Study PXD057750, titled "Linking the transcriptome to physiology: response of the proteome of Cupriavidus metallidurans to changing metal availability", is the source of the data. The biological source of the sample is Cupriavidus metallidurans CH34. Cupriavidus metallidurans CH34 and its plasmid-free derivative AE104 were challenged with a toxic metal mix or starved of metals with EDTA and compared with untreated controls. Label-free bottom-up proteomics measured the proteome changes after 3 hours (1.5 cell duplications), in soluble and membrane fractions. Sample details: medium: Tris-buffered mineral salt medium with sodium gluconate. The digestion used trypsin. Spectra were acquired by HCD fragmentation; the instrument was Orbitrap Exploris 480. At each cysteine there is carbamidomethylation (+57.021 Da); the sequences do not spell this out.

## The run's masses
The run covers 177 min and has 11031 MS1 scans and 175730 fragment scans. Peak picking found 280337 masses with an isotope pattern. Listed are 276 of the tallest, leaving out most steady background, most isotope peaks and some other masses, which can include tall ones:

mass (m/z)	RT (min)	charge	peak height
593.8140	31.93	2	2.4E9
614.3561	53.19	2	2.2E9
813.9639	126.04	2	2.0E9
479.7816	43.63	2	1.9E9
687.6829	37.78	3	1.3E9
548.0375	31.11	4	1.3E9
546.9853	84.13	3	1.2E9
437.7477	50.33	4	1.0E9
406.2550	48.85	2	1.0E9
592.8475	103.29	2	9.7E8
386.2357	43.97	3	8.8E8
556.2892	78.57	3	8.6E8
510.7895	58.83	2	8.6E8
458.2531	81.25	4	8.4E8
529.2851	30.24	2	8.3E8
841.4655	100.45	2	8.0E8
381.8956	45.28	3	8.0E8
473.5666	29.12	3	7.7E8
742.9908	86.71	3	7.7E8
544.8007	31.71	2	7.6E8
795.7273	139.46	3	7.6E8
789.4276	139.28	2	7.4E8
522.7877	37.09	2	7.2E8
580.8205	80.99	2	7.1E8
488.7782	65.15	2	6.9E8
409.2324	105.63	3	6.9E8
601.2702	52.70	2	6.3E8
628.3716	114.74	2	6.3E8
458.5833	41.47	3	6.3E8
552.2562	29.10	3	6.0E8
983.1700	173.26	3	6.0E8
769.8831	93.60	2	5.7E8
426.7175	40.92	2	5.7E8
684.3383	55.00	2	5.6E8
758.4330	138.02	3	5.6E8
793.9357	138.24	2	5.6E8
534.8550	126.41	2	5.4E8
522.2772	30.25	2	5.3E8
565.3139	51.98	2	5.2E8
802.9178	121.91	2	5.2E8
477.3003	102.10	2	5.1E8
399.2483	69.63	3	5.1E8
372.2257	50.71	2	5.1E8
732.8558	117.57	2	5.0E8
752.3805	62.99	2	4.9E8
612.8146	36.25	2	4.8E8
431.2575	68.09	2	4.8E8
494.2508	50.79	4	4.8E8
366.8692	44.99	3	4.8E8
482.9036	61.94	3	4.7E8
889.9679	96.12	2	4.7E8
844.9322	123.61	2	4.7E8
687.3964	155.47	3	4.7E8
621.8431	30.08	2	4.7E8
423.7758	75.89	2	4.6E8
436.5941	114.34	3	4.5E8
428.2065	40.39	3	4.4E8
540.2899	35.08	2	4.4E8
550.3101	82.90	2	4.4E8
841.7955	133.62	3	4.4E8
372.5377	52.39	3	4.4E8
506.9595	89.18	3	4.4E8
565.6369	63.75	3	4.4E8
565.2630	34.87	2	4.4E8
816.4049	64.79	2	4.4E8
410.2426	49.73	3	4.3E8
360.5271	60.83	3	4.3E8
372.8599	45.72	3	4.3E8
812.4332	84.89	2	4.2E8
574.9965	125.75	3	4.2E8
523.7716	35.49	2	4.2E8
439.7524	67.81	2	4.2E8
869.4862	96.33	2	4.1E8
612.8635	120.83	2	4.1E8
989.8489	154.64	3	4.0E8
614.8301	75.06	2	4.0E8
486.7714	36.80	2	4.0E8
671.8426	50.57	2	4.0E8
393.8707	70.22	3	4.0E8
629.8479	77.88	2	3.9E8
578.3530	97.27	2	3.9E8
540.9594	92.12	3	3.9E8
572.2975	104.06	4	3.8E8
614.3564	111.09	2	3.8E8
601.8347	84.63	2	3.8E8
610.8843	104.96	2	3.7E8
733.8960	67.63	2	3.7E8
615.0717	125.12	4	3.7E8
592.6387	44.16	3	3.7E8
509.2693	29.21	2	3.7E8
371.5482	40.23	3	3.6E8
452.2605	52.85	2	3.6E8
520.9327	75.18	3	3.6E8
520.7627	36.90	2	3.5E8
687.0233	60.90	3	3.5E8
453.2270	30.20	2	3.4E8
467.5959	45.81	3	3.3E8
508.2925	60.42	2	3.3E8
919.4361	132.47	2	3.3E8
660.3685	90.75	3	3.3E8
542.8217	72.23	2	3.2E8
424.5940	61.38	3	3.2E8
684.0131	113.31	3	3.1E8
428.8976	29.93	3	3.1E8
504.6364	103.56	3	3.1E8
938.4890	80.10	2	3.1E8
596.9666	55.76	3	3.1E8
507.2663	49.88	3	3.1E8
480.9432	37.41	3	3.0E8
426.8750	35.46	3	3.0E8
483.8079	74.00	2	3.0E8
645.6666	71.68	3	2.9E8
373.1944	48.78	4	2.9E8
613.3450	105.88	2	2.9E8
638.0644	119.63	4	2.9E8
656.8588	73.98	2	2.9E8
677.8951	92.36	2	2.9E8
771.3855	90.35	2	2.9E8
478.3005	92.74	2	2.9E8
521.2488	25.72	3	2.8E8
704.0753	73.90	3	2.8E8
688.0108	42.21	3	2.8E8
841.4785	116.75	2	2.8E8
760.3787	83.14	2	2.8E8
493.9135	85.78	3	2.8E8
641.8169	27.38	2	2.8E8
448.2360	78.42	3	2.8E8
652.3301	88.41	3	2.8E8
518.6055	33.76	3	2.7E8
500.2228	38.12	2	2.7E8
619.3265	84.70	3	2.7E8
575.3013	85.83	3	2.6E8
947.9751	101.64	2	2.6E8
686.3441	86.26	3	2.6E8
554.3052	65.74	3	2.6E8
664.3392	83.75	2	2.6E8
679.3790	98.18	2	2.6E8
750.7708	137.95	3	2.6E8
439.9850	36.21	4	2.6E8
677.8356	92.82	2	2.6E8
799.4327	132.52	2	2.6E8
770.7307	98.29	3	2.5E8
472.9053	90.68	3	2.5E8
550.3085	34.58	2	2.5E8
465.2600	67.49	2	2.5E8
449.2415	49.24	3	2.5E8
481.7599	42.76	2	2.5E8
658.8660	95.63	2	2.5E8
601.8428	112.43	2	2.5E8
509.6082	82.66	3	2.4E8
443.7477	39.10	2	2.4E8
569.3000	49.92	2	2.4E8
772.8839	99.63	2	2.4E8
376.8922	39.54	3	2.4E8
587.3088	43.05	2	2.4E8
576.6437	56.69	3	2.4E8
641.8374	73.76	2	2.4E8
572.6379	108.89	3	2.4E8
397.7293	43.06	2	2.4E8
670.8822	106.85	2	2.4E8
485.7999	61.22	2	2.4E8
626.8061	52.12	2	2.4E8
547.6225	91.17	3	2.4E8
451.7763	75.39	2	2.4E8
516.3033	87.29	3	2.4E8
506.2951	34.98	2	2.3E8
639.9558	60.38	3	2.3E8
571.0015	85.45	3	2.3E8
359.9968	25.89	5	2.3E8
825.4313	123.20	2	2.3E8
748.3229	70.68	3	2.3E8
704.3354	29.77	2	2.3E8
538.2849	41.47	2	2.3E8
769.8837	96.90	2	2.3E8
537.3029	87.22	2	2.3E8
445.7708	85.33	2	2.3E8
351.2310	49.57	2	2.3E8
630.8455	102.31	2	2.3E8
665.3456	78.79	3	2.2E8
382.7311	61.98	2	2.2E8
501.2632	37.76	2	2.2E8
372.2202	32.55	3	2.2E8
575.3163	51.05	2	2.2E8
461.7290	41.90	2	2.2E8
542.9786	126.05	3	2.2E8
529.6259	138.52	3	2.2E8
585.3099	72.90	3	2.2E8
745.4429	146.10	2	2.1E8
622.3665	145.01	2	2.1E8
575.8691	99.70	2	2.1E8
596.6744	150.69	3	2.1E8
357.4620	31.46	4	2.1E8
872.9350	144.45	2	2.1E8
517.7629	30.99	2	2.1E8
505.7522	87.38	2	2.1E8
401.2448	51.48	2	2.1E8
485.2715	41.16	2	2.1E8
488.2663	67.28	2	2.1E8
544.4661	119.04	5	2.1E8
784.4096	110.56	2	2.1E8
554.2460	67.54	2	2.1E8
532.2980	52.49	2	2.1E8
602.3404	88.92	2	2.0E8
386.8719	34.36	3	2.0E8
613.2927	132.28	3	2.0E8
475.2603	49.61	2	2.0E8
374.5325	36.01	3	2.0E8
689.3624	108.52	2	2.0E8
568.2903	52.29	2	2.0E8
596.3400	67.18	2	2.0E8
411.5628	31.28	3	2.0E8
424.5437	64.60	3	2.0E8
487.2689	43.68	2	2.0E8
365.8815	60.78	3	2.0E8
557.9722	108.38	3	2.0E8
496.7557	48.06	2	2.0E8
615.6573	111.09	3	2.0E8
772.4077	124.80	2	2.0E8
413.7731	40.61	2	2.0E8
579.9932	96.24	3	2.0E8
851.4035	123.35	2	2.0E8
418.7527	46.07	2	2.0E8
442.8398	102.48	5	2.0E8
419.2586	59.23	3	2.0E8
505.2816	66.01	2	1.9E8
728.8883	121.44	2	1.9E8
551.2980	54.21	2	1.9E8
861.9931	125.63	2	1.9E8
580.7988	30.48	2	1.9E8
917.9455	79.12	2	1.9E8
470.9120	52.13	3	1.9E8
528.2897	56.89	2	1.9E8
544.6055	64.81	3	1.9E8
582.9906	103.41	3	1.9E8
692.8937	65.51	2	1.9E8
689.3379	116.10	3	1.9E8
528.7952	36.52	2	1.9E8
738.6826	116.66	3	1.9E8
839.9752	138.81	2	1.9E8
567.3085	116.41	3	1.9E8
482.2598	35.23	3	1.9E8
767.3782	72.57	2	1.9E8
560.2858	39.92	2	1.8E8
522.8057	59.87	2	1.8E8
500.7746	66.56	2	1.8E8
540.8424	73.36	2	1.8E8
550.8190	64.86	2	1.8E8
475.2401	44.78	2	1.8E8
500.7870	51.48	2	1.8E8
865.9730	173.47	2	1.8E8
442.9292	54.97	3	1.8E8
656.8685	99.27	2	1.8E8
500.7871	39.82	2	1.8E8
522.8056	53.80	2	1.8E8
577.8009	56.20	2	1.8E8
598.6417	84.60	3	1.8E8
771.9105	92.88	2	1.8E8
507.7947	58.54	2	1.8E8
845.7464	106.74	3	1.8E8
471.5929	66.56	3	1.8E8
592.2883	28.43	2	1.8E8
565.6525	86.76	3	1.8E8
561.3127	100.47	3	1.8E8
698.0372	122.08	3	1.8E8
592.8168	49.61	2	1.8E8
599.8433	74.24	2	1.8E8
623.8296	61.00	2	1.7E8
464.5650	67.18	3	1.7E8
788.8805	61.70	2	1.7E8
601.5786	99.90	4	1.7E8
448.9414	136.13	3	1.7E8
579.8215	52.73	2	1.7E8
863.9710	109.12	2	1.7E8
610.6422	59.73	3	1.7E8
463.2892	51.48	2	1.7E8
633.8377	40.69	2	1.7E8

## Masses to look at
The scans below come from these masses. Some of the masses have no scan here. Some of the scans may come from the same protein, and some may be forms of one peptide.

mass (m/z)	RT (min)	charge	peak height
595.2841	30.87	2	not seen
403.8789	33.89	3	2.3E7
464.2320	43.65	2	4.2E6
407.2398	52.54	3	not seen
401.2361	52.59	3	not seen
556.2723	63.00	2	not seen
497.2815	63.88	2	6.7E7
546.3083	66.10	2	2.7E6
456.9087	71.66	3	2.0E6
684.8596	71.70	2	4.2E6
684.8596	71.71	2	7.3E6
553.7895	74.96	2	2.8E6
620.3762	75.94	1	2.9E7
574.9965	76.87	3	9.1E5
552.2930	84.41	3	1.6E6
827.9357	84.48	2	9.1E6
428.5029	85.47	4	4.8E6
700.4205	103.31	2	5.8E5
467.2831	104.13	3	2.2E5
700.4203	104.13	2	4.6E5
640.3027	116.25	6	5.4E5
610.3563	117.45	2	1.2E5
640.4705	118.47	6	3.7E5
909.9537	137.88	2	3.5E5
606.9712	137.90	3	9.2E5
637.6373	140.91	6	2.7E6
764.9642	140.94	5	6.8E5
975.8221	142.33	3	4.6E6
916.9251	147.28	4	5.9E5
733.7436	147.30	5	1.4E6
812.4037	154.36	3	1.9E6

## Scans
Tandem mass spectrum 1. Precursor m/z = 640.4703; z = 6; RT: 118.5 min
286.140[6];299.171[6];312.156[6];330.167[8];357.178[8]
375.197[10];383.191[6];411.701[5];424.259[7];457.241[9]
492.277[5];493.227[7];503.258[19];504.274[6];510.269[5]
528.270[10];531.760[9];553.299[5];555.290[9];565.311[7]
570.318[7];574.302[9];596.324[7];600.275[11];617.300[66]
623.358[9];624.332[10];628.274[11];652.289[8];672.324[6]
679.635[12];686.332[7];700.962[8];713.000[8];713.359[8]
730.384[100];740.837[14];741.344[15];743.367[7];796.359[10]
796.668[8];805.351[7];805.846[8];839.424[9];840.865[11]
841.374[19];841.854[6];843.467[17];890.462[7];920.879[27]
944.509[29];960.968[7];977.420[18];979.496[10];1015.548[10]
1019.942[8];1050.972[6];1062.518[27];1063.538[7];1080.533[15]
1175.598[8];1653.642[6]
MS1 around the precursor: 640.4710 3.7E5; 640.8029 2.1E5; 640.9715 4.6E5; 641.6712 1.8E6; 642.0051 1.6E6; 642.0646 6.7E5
Fragment ions: y12 2+ (805.351); y13 2+ (840.865); y14 2+ (920.879); y15 2+ (977.420); y16 3+ (700.962); b3 (330.167); b6 (686.332); b3-H2O (312.156); y12 2+ iso1 (805.846); y13 2+ iso1 (841.374)
Top hit: DITLDQGKPLAEAVGEVM(ox)ICAEHAEWHAEECRR picked at isotope +1 (confidence 0.85)

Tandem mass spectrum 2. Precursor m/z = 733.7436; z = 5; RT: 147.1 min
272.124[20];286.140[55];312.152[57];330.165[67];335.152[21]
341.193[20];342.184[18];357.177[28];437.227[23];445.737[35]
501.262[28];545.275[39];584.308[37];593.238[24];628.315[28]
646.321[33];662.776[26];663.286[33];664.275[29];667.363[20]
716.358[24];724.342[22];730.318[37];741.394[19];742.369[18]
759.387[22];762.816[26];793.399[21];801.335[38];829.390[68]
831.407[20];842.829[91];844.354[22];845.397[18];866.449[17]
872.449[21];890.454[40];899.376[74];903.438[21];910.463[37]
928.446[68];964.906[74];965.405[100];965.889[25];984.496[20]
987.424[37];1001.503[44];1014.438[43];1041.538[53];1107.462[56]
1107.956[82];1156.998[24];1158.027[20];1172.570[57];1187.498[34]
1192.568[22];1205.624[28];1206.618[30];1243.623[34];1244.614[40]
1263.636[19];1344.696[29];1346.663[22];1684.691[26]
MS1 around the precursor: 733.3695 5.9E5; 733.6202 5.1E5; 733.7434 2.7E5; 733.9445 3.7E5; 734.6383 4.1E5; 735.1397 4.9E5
Fragment ions: y2 (335.152); y4 (593.238); y5 (664.275); y6 (801.335); y7 (987.424); y9 (1187.498); y10 2+ (662.776); y12 2+ (762.816); y13 (1684.691); y13 2+ (842.829); y14 2+ (899.376); y15 2+ (964.906); y16 2+ (1014.438); y18 2+ (1107.462); y19 2+ (1156.998); b3 (330.165); b3-H2O (312.152); b12-H2O (1263.636); int. AEA (272.124); int. VGE (286.140); int. LDQ (357.177); y15 2+ iso1 (965.405); y18 2+ iso1 (1107.956)
Top hit: DITLDQGKPLAEAVGEVMICAEHAEWHAEECR (confidence 0.90)

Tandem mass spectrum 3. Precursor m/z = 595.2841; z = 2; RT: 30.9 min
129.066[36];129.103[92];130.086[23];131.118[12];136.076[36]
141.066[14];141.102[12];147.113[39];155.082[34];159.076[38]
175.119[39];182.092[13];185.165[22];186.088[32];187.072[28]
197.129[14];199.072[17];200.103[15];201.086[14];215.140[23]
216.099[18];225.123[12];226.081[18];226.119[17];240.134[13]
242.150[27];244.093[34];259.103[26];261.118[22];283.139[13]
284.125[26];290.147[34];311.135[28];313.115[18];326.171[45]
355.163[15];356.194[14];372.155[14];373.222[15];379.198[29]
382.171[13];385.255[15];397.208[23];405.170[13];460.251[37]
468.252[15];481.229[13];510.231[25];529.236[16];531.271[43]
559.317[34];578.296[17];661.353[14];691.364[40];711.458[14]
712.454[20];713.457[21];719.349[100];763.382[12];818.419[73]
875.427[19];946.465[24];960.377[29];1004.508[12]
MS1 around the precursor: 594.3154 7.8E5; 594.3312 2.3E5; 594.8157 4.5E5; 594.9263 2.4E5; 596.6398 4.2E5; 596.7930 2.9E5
Fragment ions: y1 (175.119); y3 (373.222); y4 (460.251); y5 (559.317); y6 (719.349); y7 (818.419); y8 (946.465); b2 (187.072); b3 (244.093); b4 (372.155); y3-NH3 (356.194); b3-H2O (226.081); a2 (159.076); a3 (216.099)
Top hit: N(deam)AGQVCVSPTR (confidence 0.98)

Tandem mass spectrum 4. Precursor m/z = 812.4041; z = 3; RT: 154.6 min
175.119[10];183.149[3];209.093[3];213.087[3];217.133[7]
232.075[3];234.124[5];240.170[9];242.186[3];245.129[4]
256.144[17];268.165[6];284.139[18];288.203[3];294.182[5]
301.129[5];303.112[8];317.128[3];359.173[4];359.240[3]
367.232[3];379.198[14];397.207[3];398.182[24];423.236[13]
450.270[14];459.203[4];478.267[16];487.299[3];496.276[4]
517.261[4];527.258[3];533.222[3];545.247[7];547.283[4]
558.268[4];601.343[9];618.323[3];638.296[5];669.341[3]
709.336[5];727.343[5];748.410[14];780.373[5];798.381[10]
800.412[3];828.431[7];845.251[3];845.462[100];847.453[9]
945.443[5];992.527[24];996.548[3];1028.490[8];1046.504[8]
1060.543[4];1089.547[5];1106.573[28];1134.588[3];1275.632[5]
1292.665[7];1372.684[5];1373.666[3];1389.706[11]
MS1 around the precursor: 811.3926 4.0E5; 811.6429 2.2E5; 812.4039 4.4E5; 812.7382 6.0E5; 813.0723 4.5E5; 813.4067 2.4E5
Fragment ions: y1 (175.119); y2 (288.203); y3 (359.240); y4 (487.299); y5 (601.343); y6 (748.410); y7 (845.462); y7 2+ (423.236); y8 (992.527); y9 (1106.573); y10 (1292.665); y11 (1389.706); b4 (397.207); b5 (496.276); b7 (727.343); b8 (798.381); b9 (945.443); b10 (1046.504); y7-NH3 (828.431); y9-NH3 (1089.547); y10-NH3 (1275.632); y11-NH3 (1372.684); b2-H2O (209.093); b4-H2O (379.198); b5-H2O (478.267); b6-H2O (638.296); b7-H2O (709.336); b8-H2O (780.373); b10-H2O (1028.490); int. FP-CO (217.133); int. CA (232.075); int. FP (245.129); int. PW-CO (256.144); int. PIG (268.165); int. PW (284.139); int. WN (301.129); int. CAA (303.112); int. GVC (317.128); int. NFP (359.173); int. PIGV (367.232); int. PWN (398.182); int. PWNF (545.247); int. PFNQA (558.268)
Top hit: EPIGVCAAFTPWNFPFNQAIR (confidence 0.99)

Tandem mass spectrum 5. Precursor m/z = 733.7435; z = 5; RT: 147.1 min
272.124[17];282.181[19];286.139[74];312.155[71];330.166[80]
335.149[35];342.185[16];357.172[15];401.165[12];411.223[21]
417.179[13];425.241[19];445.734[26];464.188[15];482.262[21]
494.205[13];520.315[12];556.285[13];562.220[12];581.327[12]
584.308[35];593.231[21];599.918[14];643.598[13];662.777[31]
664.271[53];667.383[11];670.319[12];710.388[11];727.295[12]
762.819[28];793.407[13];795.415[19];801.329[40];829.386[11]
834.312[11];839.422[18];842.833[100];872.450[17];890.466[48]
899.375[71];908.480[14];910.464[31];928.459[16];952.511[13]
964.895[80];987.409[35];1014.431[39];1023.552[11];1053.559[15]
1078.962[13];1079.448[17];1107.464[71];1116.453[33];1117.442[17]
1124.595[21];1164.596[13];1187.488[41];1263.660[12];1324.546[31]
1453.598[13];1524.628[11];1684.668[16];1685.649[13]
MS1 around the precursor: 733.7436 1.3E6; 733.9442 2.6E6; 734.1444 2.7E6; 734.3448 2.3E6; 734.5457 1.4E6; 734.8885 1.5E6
The same precursor as scan 2 and at about the same time. Recurring here: that scan's y10 2+, y12 2+, y13, y13 2+, y14 2+, y15 2+, y16 2+ and y18 2+.
Fragment ions: y2 (335.149); y3 (464.188); y4 (593.231); y5 (664.271); y6 (801.329); y6 2+ (401.165); y7 (987.409); y7 2+ (494.205); y8 (1116.453); y9 (1187.488); y10 (1324.546); y10 2+ (662.777); y11 (1453.598); y11 2+ (727.295); y12 (1524.628); y12 2+ (762.819); y13 (1684.668); y13 2+ (842.833); y13 3+ (562.220); y14 2+ (899.375); y14 3+ (599.918); y15 2+ (964.895); y15 3+ (643.598); y16 2+ (1014.431); y18 2+ (1107.464); b3 (330.166); y13-NH3 2+ (834.312); b3-H2O (312.155); b4-H2O (425.241); b12-H2O (1263.660); int. AEA (272.124); int. PLA (282.181); int. VGE (286.139); int. PLAE (411.223); int. GEVM (417.179); int. PLAEA (482.262); int. PLAEAV (581.327)
Top hit: DITLDQGKPLAEAVGEVMICAEHAEWHAEECR (confidence 0.99)

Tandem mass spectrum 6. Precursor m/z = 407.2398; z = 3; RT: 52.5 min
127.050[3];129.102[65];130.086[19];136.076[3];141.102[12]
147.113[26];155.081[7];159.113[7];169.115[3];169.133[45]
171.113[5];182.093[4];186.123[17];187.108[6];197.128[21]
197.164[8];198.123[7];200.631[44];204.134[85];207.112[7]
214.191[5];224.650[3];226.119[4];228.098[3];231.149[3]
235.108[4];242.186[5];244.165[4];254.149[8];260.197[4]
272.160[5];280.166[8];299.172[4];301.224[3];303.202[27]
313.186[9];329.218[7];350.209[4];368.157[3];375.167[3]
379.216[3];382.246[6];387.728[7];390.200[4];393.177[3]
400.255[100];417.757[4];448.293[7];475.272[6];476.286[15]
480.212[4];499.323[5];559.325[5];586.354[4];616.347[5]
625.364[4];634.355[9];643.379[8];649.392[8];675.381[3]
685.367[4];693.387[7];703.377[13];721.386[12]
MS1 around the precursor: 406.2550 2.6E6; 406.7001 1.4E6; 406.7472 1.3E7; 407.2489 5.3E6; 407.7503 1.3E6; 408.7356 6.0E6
Fragment ions: y1 (147.113); y2 (204.134); y3 (303.202); y4 (400.255); y4 2+ (200.631); y5 (499.323); y6 (586.354); y7 (643.379); b2 (242.186); b3 (329.218); b4 (476.286); b6 (634.355); b7 (721.386); y1-H2O (129.102); y1-NH3 (130.086); y2-H2O (186.123); y2-NH3 (187.108); y4-H2O (382.246); y7-H2O (625.364); y7-H2O 2+ (313.186); b5-H2O (559.325); b5-H2O 2+ (280.166); b6-H2O (616.347); b7-H2O (703.377); a2 (214.191); a3 (301.224); a4 (448.293); a7 (693.387); int. VP-CO (169.133); int. VP (197.128); int. SF-CO (207.112); int. SF (235.108); int. PVG (254.149); int. SFTG (393.177)
Top hit: KISFTGSVPVGK (confidence 0.99)

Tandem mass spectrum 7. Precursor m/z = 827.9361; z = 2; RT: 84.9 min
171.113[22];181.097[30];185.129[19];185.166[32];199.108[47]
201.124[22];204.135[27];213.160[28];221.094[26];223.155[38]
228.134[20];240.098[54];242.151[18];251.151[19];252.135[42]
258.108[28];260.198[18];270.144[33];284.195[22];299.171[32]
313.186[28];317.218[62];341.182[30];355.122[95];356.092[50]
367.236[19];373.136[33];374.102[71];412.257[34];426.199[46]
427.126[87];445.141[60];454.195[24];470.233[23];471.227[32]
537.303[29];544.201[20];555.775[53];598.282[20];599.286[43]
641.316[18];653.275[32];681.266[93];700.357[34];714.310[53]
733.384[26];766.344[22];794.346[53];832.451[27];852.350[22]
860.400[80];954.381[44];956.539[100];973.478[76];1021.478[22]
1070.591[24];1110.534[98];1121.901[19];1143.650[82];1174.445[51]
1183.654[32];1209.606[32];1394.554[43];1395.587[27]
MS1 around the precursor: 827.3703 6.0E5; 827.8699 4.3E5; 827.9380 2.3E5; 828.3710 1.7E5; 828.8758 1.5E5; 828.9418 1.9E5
Fragment ions: y2 (204.135); y3 (317.218); y9 (956.539); y10 (1070.591); y11 (1183.654); b2 (258.108); b3 (373.136); b2-H2O (240.098); b3-H2O (355.122); b4-H2O (454.195)
Top hit: EQDVINPATQELLGK (confidence 0.99)
Likely co-fragmented peptide: LVAAGVPTIVGTGAVNSK [z=2] - b2 (213.160); b3 (284.195); b5 (412.257); y8 (733.384); y9 (832.451)

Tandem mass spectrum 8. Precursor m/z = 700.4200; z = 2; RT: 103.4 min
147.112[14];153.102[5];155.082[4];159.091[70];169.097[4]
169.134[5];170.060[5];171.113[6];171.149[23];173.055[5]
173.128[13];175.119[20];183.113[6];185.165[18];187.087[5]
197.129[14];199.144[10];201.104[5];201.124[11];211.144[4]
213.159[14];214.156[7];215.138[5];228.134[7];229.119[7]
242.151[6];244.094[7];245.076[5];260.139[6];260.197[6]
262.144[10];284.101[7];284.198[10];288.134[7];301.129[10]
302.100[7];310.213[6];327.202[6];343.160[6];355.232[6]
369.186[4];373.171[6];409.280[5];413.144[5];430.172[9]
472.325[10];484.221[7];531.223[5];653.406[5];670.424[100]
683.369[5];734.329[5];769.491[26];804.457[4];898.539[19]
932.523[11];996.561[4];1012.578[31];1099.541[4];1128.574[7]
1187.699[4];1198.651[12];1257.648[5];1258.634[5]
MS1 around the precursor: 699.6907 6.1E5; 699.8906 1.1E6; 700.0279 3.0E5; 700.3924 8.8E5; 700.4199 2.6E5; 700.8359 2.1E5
Fragment ions: y1 (147.112); y2 (260.197); y7 (804.457); y9 (932.523); y12 (1187.699); b2 (213.159); b3 (284.198); b4 (355.232); b8 (653.406); a2 (185.165)
Top hit: IVAALGAGCTLILK (confidence 0.90)

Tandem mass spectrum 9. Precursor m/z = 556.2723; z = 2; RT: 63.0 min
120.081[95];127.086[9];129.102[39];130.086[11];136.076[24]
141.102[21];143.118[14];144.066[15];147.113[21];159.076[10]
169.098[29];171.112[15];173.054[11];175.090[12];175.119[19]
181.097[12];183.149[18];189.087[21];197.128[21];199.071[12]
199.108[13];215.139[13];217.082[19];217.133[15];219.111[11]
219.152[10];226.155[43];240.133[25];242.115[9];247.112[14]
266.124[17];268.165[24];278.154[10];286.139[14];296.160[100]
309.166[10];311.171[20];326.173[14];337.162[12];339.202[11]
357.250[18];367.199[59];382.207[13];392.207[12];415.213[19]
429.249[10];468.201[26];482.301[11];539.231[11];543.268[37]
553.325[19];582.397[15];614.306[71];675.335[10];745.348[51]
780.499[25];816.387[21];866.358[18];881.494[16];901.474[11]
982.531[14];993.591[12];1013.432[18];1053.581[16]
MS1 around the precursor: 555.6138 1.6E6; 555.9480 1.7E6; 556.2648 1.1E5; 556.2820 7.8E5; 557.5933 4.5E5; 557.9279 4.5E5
Fragment ions: y1 (147.113); y2 (278.154); y3 (415.213); y5 (543.268); y6 (614.306); y7 (745.348); y8 (816.387); b3 (296.160); b4 (367.199); y1-H2O (129.102); y1-NH3 (130.086); a2 (197.128); a3 (268.165); a4 (339.202); int. GAH (266.124); int. AGAH (337.162)
Top hit: (pyro)-QLAAMAGAHMK (confidence 0.99)

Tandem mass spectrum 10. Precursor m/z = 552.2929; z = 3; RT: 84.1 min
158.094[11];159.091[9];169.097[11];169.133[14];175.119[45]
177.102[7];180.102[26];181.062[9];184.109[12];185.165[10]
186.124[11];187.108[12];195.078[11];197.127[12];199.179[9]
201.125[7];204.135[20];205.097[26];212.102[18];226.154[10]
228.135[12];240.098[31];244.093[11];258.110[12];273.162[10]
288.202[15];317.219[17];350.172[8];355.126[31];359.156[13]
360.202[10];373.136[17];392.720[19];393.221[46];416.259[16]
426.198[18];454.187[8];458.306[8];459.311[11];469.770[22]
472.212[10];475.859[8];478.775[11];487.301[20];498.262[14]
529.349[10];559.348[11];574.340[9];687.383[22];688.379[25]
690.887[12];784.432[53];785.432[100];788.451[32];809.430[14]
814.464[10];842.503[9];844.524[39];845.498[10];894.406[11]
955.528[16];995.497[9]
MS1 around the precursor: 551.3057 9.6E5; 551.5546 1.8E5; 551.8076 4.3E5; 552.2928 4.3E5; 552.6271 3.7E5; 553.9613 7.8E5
The same neutral mass as scan 7, in a different charge state. The peaks in common include scan 7's b2, b3, y2 and y3.
Fragment ions: y2 (204.135); y3 (317.219); y5 (559.348); y7 (788.451); y9 2+ (478.775); b2 (258.110); b3 (373.136); b4 (472.212); y2-H2O (186.124); y2-NH3 (187.108); y9-H2O 2+ (469.770); b2-H2O (240.098); b3-H2O (355.126); int. TQE (359.156)
Top hit: EQDVINPATQELLGK (confidence 0.99)

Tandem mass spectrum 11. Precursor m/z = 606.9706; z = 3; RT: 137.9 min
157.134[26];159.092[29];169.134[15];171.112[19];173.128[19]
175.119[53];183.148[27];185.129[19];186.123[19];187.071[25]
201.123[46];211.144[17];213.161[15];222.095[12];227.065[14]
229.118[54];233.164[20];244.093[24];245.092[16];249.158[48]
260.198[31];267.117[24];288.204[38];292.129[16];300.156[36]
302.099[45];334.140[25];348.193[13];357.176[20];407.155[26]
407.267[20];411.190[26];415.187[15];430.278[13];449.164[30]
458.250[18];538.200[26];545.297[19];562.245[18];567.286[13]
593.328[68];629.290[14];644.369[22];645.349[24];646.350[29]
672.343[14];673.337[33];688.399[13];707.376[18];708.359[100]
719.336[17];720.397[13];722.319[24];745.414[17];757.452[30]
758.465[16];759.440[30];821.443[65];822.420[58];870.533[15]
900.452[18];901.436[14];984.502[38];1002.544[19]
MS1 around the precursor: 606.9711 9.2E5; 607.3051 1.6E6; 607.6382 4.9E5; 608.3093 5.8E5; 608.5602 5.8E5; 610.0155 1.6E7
Fragment ions: y2 (260.198); y3 (407.267); y5 (593.328); y6 (708.359); y7 (821.443); y8 (984.502); b4 (538.200); b6 (722.319); a2 (267.117); int. DLA (300.156); int. DGE (302.099); int. GEF (334.140); int. ALY (348.193); int. QDL (357.176); int. YQD (407.155); int. IDGE (415.187); int. DGEF (449.164)
Top hit: MYQDLALYIDGEFIK (confidence 0.99)

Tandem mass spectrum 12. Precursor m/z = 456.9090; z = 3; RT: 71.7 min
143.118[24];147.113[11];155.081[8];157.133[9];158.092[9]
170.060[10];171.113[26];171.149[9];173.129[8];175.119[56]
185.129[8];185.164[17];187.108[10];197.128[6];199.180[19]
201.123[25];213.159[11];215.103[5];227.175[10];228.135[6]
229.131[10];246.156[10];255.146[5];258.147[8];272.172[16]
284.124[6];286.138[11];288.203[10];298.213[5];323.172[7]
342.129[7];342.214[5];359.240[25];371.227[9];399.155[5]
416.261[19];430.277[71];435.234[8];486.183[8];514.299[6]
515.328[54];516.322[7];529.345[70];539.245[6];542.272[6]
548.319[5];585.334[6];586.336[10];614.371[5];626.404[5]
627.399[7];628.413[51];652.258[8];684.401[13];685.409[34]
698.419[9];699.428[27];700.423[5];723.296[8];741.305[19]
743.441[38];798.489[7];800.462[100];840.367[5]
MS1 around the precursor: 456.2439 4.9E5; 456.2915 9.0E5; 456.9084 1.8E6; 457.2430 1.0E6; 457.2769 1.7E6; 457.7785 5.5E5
Fragment ions: y1 (175.119); y2 (246.156); y3 (359.240); y4 (430.277); y5 (529.345); y6 (628.413); b2 (155.081); b3 (284.124); b4 (399.155); b5 (486.183); b8 (741.305); b9 (840.367); y1-NH3 (158.092); y2-NH3 (229.131); y3-NH3 (342.214); b7-H2O (652.258); b8-H2O (723.296); int. SAV (258.147); int. PED (342.129)
Top hit: GPEDSPSAVVALAR (confidence 0.99)

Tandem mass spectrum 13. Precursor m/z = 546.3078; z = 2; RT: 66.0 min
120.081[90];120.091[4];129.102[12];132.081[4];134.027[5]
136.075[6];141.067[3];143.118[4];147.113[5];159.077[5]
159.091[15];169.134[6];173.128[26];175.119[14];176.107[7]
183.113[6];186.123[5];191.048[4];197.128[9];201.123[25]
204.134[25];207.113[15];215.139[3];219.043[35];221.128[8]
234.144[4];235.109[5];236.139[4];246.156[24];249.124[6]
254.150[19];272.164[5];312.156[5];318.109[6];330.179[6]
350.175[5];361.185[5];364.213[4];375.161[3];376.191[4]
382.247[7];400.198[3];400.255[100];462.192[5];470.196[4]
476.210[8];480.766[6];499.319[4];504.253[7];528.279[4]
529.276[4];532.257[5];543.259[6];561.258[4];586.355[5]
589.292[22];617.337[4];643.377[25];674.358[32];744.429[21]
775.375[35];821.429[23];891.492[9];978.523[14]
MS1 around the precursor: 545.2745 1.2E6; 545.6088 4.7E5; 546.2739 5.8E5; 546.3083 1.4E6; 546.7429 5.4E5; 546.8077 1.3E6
Against scan 6, the neutral mass is about 128.10 Da lighter. Recurring here: that scan's y1, y2, y4, y5, y6 and y7. Shifted by that mass: that scan's b3 to 201.123 (b2 here).
Fragment ions: y1 (147.113); y2 (204.134); y4 (400.255); y5 (499.319); y6 (586.355); y7 (643.377); y8 (744.429); y9 (891.492); y10 (978.523); b2 (201.123); y1-H2O (129.102); y2-H2O (186.123); y4-H2O (382.247); y10-H2O 2+ (480.766); b2-H2O (183.113); b3-H2O (330.179); a2 (173.128); int. VP-CO (169.134); int. VP (197.128); int. SF-CO (207.113); int. FT-CO (221.128); int. SF (235.109); int. FT (249.124); int. PVG (254.150); imm F (120.081)
Top hit: ISFTGSVPVGK (confidence 0.99)
Likely co-fragmented peptide: GTLFGLQSGGR [z=2] - b2 (159.077); y1 (175.119); y4 (376.191); y5 (504.253); y6 (617.337); y7 (674.358); y8 (821.429)

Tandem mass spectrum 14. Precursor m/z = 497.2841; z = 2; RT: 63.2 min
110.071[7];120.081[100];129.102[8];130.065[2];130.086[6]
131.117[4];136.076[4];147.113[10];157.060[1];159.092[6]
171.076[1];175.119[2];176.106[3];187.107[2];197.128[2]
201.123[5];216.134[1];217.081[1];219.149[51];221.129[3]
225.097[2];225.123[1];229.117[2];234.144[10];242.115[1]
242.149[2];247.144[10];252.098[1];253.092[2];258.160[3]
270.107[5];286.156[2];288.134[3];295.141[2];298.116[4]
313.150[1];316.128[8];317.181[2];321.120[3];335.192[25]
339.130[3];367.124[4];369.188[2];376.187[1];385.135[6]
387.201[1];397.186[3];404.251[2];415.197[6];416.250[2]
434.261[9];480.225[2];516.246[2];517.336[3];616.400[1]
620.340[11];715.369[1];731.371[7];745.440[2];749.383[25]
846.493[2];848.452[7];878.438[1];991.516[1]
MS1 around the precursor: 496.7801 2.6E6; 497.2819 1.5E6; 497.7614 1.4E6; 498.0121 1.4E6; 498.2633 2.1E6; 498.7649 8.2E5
Fragment ions: y1 (147.113); y4 (404.251); y5 (517.336); y6 (616.400); y7 (745.440); y8 (846.493); y1-H2O (129.102); y1-NH3 (130.086); a2 (221.129); imm F (120.081)
Top hit: FTEVIGSIK (confidence 0.80)
Likely co-fragmented peptide: FVEWVTSK [z=2] - y2 (234.144); b2 (247.144); y3 (335.192); b3 (376.187); y4 (434.261); y5 (620.340); y6 (749.383); y7 (848.452)

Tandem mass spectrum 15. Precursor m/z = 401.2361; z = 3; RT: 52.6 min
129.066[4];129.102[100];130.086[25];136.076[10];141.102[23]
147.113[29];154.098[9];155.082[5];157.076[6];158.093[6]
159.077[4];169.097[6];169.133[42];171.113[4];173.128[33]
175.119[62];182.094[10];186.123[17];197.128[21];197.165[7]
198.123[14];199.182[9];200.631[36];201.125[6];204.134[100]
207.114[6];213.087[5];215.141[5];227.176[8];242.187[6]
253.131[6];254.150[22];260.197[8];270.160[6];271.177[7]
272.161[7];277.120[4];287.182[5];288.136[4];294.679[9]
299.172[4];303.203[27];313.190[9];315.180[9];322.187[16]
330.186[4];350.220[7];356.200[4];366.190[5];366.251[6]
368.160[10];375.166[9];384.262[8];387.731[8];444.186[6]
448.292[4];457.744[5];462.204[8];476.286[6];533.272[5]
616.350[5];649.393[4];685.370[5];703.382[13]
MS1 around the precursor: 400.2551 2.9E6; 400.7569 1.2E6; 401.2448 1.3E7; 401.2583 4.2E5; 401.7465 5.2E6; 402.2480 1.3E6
Compared with scan 6, the neutral mass is about 18.01 Da lighter. Recurring here: that scan's b2, b4, y1, y2, y3 and y4 2+. Shifted by that mass: that scan's b6 to 616.350, b7 to 703.382.
Fragment ions: y1 (147.113); y2 (204.134); y3 (303.203); y4 2+ (200.631); b2 (242.187); b4 (476.286); b6 (616.350); b7 (703.382); y1-H2O (129.102); y1-NH3 (130.086); y2-H2O (186.123); y7-H2O 2+ (313.190); b7-H2O (685.370); a4 (448.292); int. PVG (254.150); int. FT(-h2o)G (288.136); int. SFT(-h2o)G (375.166)
Top hit: KISFT(-h2o)GSVPVGK (confidence 0.55); alternatively KISFTGS(-h2o)VPVGK (confidence 0.25)
Localization is not certain.

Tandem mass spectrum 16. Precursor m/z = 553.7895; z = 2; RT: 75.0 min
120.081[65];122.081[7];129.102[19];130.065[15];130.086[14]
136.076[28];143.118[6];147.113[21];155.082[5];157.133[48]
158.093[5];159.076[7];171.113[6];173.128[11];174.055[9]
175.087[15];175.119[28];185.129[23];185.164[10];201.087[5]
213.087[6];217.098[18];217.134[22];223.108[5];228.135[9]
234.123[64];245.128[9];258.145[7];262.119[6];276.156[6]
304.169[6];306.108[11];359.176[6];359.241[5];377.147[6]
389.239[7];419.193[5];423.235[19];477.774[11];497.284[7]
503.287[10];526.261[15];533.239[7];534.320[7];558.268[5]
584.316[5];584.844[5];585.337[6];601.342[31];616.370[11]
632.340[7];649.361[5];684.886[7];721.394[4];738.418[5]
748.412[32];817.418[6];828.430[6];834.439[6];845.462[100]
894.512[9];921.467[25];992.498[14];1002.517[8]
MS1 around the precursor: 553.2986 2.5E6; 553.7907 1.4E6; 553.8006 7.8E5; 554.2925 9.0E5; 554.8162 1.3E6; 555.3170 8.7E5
Against scan 4, the neutral mass is about 1328.63 Da lighter. Recurring here: scan 4's y1, y3, y5, y6, y7 and y7 2+.
Fragment ions: y1 (175.119); y3 (359.241); y5 (601.342); y6 (748.412); y7 (845.462); y7 2+ (423.235); b2 (262.119); b3 (359.176); y1-NH3 (158.093); y5-NH3 (584.316); y7-NH3 (828.430); a2 (234.123); int. AI-CO (157.133); int. AI (185.129); int. FP-CO (217.134); int. FP (245.128); int. PFNQA (558.268); imm F (120.081)
Top hit: NFPFNQAIR (confidence 0.98)

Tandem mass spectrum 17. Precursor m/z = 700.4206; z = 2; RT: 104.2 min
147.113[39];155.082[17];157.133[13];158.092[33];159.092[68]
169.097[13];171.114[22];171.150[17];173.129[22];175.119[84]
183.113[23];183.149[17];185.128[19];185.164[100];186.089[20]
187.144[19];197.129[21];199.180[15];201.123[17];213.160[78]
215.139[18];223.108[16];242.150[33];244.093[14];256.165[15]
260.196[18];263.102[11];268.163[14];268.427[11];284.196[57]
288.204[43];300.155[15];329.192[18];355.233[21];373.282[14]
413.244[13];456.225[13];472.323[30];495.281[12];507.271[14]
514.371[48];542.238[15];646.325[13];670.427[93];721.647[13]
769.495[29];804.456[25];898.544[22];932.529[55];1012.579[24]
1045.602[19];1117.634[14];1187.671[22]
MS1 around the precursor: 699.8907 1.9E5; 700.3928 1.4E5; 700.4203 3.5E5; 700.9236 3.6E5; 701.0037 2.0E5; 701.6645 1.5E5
The same precursor as scan 8. Recurring here: that scan's b2, b3, b4, y1, y2, y7 and y9.
Fragment ions: y1 (147.113); y2 (260.196); y3 (373.282); y7 (804.456); y9 (932.529); y10 (1045.602); y12 (1187.671); b2 (213.160); b3 (284.196); b4 (355.233); a2 (185.164); int. VAA (242.150); int. AAL (256.165)
Top hit: IVAALGAGCTLILK (confidence 0.99)

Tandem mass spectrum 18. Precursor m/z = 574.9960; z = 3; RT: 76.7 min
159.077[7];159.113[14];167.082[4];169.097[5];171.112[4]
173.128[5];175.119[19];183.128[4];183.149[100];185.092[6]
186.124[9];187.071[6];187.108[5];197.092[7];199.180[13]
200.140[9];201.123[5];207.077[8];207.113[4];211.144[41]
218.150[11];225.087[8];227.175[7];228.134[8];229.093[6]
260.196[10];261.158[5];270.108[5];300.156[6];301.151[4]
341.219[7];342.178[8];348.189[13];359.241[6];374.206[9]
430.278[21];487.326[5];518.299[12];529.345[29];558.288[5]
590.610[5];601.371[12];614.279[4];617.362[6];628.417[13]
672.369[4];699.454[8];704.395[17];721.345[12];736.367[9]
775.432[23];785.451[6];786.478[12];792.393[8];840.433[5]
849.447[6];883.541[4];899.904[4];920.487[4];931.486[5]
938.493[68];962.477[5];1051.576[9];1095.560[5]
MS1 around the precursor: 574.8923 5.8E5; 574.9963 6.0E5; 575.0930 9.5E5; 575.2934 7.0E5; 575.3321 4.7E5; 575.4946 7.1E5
Relative to scan 12, the neutral mass is about 354.26 Da heavier. Recurring here: scan 12's y1, y3, y4, y5 and y6. Shifted by that mass: that scan's b5 to 840.433 (b8 here), b8 to 1095.560 (b11 here).
Fragment ions: y1 (175.119); y3 (359.241); y4 (430.278); y5 (529.345); y6 (628.417); y7 (699.454); y8 (786.478); y9 (883.541); b2 (227.175); b8 (840.433); b11 (1095.560); b9-NH3 (920.487); a2 (199.180); int. AVVA (341.219)
Top hit: ILKGPEDSPSAVVALAR (confidence 0.99)

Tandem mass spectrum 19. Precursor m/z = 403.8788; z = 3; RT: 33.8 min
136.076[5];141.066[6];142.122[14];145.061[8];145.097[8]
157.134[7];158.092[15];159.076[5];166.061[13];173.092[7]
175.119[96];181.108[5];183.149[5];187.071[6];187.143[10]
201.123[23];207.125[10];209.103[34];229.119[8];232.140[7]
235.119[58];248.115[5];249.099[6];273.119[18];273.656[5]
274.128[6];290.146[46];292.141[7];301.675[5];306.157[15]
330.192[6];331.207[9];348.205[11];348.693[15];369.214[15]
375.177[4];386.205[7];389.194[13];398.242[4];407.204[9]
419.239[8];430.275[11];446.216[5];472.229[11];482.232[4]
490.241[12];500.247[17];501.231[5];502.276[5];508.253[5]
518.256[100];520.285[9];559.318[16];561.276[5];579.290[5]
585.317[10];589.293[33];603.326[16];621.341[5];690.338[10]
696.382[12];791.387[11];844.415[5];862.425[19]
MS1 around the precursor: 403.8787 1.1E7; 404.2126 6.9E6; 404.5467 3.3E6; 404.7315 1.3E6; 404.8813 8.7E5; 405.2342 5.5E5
Fragment ions: y1 (175.119); y2 (290.146); y4 (518.256); y5 (589.293); y6 (690.338); y7 (791.387); y8 (862.425); y9 2+ (500.247); b3 (348.205); b4 (419.239); b5 (520.285); b6 (621.341); y1-NH3 (158.092); y2-NH3 (273.119); y3-NH3 (386.205); y4-NH3 (501.231); y8-H2O (844.415); b3-H2O (330.192); b5-H2O (502.276); b6-H2O (603.326); a2 (183.149); int. AT-CO (145.097); int. AD-CO (159.076); int. AT (173.092); int. HA-CO (181.108); int. AD (187.071); int. DL-CO (201.123); int. PH-CO (207.125); int. HA (209.103); int. DL (229.119); int. PH (235.119); int. PHA (306.157); int. PHAT (407.204); int. PHATT (508.253); int. PHATTA (579.290)
Top hit: LPHATTADLDR (confidence 0.99)

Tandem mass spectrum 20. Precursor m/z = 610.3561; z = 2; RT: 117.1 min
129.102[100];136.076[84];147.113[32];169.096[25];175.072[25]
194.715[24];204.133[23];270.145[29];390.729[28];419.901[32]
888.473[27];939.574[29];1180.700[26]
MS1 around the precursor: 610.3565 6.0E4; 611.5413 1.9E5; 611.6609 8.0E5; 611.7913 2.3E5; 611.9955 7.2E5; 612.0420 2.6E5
Fragment ions: y1 (147.113); y2 (204.133); y1-H2O (129.102)
Top hit: KISFTGSVPVGK (confidence 0.60)

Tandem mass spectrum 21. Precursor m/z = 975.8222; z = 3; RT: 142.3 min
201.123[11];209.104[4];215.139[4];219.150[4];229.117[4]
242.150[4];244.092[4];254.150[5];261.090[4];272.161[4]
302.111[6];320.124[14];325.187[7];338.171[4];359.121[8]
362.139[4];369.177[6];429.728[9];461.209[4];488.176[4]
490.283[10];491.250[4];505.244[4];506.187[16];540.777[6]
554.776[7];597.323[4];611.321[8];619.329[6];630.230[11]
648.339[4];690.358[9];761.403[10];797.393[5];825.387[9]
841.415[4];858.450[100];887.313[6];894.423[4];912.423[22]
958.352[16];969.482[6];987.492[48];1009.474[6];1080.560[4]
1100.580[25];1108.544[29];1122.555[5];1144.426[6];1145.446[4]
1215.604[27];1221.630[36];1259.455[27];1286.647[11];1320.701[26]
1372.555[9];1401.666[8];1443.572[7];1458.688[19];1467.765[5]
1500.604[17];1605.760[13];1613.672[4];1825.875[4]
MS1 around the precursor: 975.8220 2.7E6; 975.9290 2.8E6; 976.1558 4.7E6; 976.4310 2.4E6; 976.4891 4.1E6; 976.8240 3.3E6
Fragment ions: y4 (490.283); y5 (619.329); y6 (690.358); y7 (761.403); y8 (858.450); y8 2+ (429.728); y9 (987.492); y10 (1100.580); y11 (1215.604); y12 (1286.647); y13 (1401.666); y14 (1458.688); y15 (1605.760); b2 (201.123); b4 (461.209); b8 (825.387); b9 (912.423); b10 (1009.474); b10 2+ (505.244); b11 (1108.544); b11 2+ (554.776); b12 (1221.630); b12 2+ (611.321); b13 (1320.701); b14 (1467.765); b18 (1825.875); y8-NH3 (841.415); y9-H2O (969.482); b9-H2O (894.423); a8 (797.393); int. DI (229.117); int. GDA (244.092); int. ME (261.090); int. FGD (320.124); int. GDAD (359.121); int. TME (362.139); int. EPAA (369.177)
Top hit: VTMELGGHSPVLVFGDADIEPAAEMLAR (confidence 0.99)

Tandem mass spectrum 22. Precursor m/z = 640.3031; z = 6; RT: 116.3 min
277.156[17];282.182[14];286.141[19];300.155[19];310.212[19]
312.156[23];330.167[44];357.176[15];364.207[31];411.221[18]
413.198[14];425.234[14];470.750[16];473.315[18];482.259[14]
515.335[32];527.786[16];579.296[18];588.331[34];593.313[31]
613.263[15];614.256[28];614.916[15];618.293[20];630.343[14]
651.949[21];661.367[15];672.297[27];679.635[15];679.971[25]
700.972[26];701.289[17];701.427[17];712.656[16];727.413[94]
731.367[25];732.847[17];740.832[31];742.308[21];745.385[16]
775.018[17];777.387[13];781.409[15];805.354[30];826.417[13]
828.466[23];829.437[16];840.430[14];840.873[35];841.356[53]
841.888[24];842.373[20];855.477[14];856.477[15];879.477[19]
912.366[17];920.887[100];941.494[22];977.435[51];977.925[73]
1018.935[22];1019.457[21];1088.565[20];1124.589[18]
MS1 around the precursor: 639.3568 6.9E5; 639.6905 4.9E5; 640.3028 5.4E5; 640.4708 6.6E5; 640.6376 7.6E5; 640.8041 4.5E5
Fragment ions: y10 2+ (672.297); y11 2+ (740.832); y12 2+ (805.354); y13 2+ (840.873); y14 2+ (920.887); y14 3+ (614.256); y15 2+ (977.435); y15 3+ (651.949); y16 3+ (700.972); b3 (330.167); y14-NH3 2+ (912.366); b3-H2O (312.156); b4-H2O (425.234); int. PLA (282.182); int. VGE (286.141); int. EAV (300.155); int. LDQ (357.176)
Top hit: DITLDQGKPLAEAVGEVM(ox)ICAEHAEWHAEECRR (confidence 0.90)

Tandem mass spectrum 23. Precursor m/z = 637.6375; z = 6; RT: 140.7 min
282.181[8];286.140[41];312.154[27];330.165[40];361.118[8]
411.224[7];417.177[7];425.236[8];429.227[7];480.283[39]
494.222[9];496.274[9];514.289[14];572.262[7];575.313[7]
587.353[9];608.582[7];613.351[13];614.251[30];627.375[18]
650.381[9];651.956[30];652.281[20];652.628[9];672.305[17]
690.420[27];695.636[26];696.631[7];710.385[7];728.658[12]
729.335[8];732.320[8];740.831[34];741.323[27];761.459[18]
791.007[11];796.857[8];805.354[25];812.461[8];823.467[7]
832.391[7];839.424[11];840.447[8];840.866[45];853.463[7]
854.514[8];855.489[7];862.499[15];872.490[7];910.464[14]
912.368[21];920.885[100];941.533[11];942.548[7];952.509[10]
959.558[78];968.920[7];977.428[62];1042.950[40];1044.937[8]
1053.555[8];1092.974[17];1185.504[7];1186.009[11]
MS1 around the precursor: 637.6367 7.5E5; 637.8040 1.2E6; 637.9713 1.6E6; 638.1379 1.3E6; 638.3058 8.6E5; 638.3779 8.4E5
Compared with scan 22, this peptide measures about 15.99 Da lighter. The peaks in common include scan 22's y10 2+, y11 2+, y12 2+, y13 2+, y14 2+, y14 3+, y15 2+ and y15 3+. Moved by the same mass, divided by the ion's charge: scan 22's y16 3+ to 695.636.
Fragment ions: y8 2+ (572.262); y10 2+ (672.305); y11 2+ (740.831); y11 3+ (494.222); y12 2+ (805.354); y13 2+ (840.866); y14 2+ (920.885); y14 3+ (614.251); y15 2+ (977.428); y15 3+ (651.956); y16 2+ (1042.950); y16 3+ (695.636); y17 3+ (728.658); y19 2+ (1185.504); b3 (330.165); y5-NH3 (732.320); y14-NH3 2+ (912.368); y15-NH3 2+ (968.920); b3-H2O (312.154); b4-H2O (425.236); int. PLA (282.181); int. VGE (286.140); int. CAE (361.118); int. PLAE (411.224); y19 2+ iso1 (1186.009)
Top hit: DITLDQGKPLAEAVGEVMICAEHAEWHAEECRR (confidence 0.90)

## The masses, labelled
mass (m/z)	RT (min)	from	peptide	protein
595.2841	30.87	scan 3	N(deam)AGQVCVSPTR	gabD
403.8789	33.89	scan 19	LPHATTADLDR	gabD
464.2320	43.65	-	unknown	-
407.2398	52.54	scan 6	KISFTGSVPVGK	gabD
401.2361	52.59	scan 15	KISFT(-h2o)GSVPVGK (site uncertain)	gabD
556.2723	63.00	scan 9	(pyro)-QLAAMAGAHMK	gabD
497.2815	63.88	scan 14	FTEVIGSIK (uncertain)	gabD, if the peptide is right
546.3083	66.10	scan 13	ISFTGSVPVGK	gabD
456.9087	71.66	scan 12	GPEDSPSAVVALAR	gabD
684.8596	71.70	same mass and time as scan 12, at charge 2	GPEDSPSAVVALAR	gabD
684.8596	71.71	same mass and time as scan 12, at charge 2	GPEDSPSAVVALAR	gabD
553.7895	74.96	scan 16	NFPFNQAIR	gabD
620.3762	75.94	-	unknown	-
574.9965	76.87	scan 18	ILKGPEDSPSAVVALAR	gabD
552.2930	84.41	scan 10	EQDVINPATQELLGK	gabD
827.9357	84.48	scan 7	EQDVINPATQELLGK	gabD
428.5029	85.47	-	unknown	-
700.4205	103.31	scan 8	IVAALGAGCTLILK	gabD
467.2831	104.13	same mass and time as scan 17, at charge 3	IVAALGAGCTLILK	gabD
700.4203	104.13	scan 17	IVAALGAGCTLILK	gabD
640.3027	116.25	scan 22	DITLDQGKPLAEAVGEVM(ox)ICAEHAEWHAEECRR	gabD
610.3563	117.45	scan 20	KISFTGSVPVGK (uncertain)	gabD, if the peptide is right
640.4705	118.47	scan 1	DITLDQGKPLAEAVGEVM(ox)ICAEHAEWHAEECRR picked at isotope +1	gabD
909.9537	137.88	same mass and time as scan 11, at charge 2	MYQDLALYIDGEFIK	gabD
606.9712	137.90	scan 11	MYQDLALYIDGEFIK	gabD
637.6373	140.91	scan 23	DITLDQGKPLAEAVGEVMICAEHAEWHAEECRR	gabD
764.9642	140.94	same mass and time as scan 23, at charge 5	DITLDQGKPLAEAVGEVMICAEHAEWHAEECRR	gabD
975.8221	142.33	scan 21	VTMELGGHSPVLVFGDADIEPAAEMLAR	gabD
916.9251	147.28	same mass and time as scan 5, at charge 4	DITLDQGKPLAEAVGEVMICAEHAEWHAEECR	gabD
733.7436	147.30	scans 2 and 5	DITLDQGKPLAEAVGEVMICAEHAEWHAEECR	gabD
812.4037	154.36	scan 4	EPIGVCAAFTPWNFPFNQAIR	gabD

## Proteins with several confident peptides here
- Scans 1, 2, 3, 4, 5, 6, 7, 8, 9, 10, 11, 12, 13, 15, 16, 17, 18, 19, 21, 22 and 23: 15 peptides of Succinate-semialdehyde dehydrogenase (gabD, Q1LG97). These scans cover residues 1-15, 21-46, 87-119, 139-159, 161-188, 222-244, 246-273 and 278-288 of its 475 residues. Scans 14 and 20 may belong here too.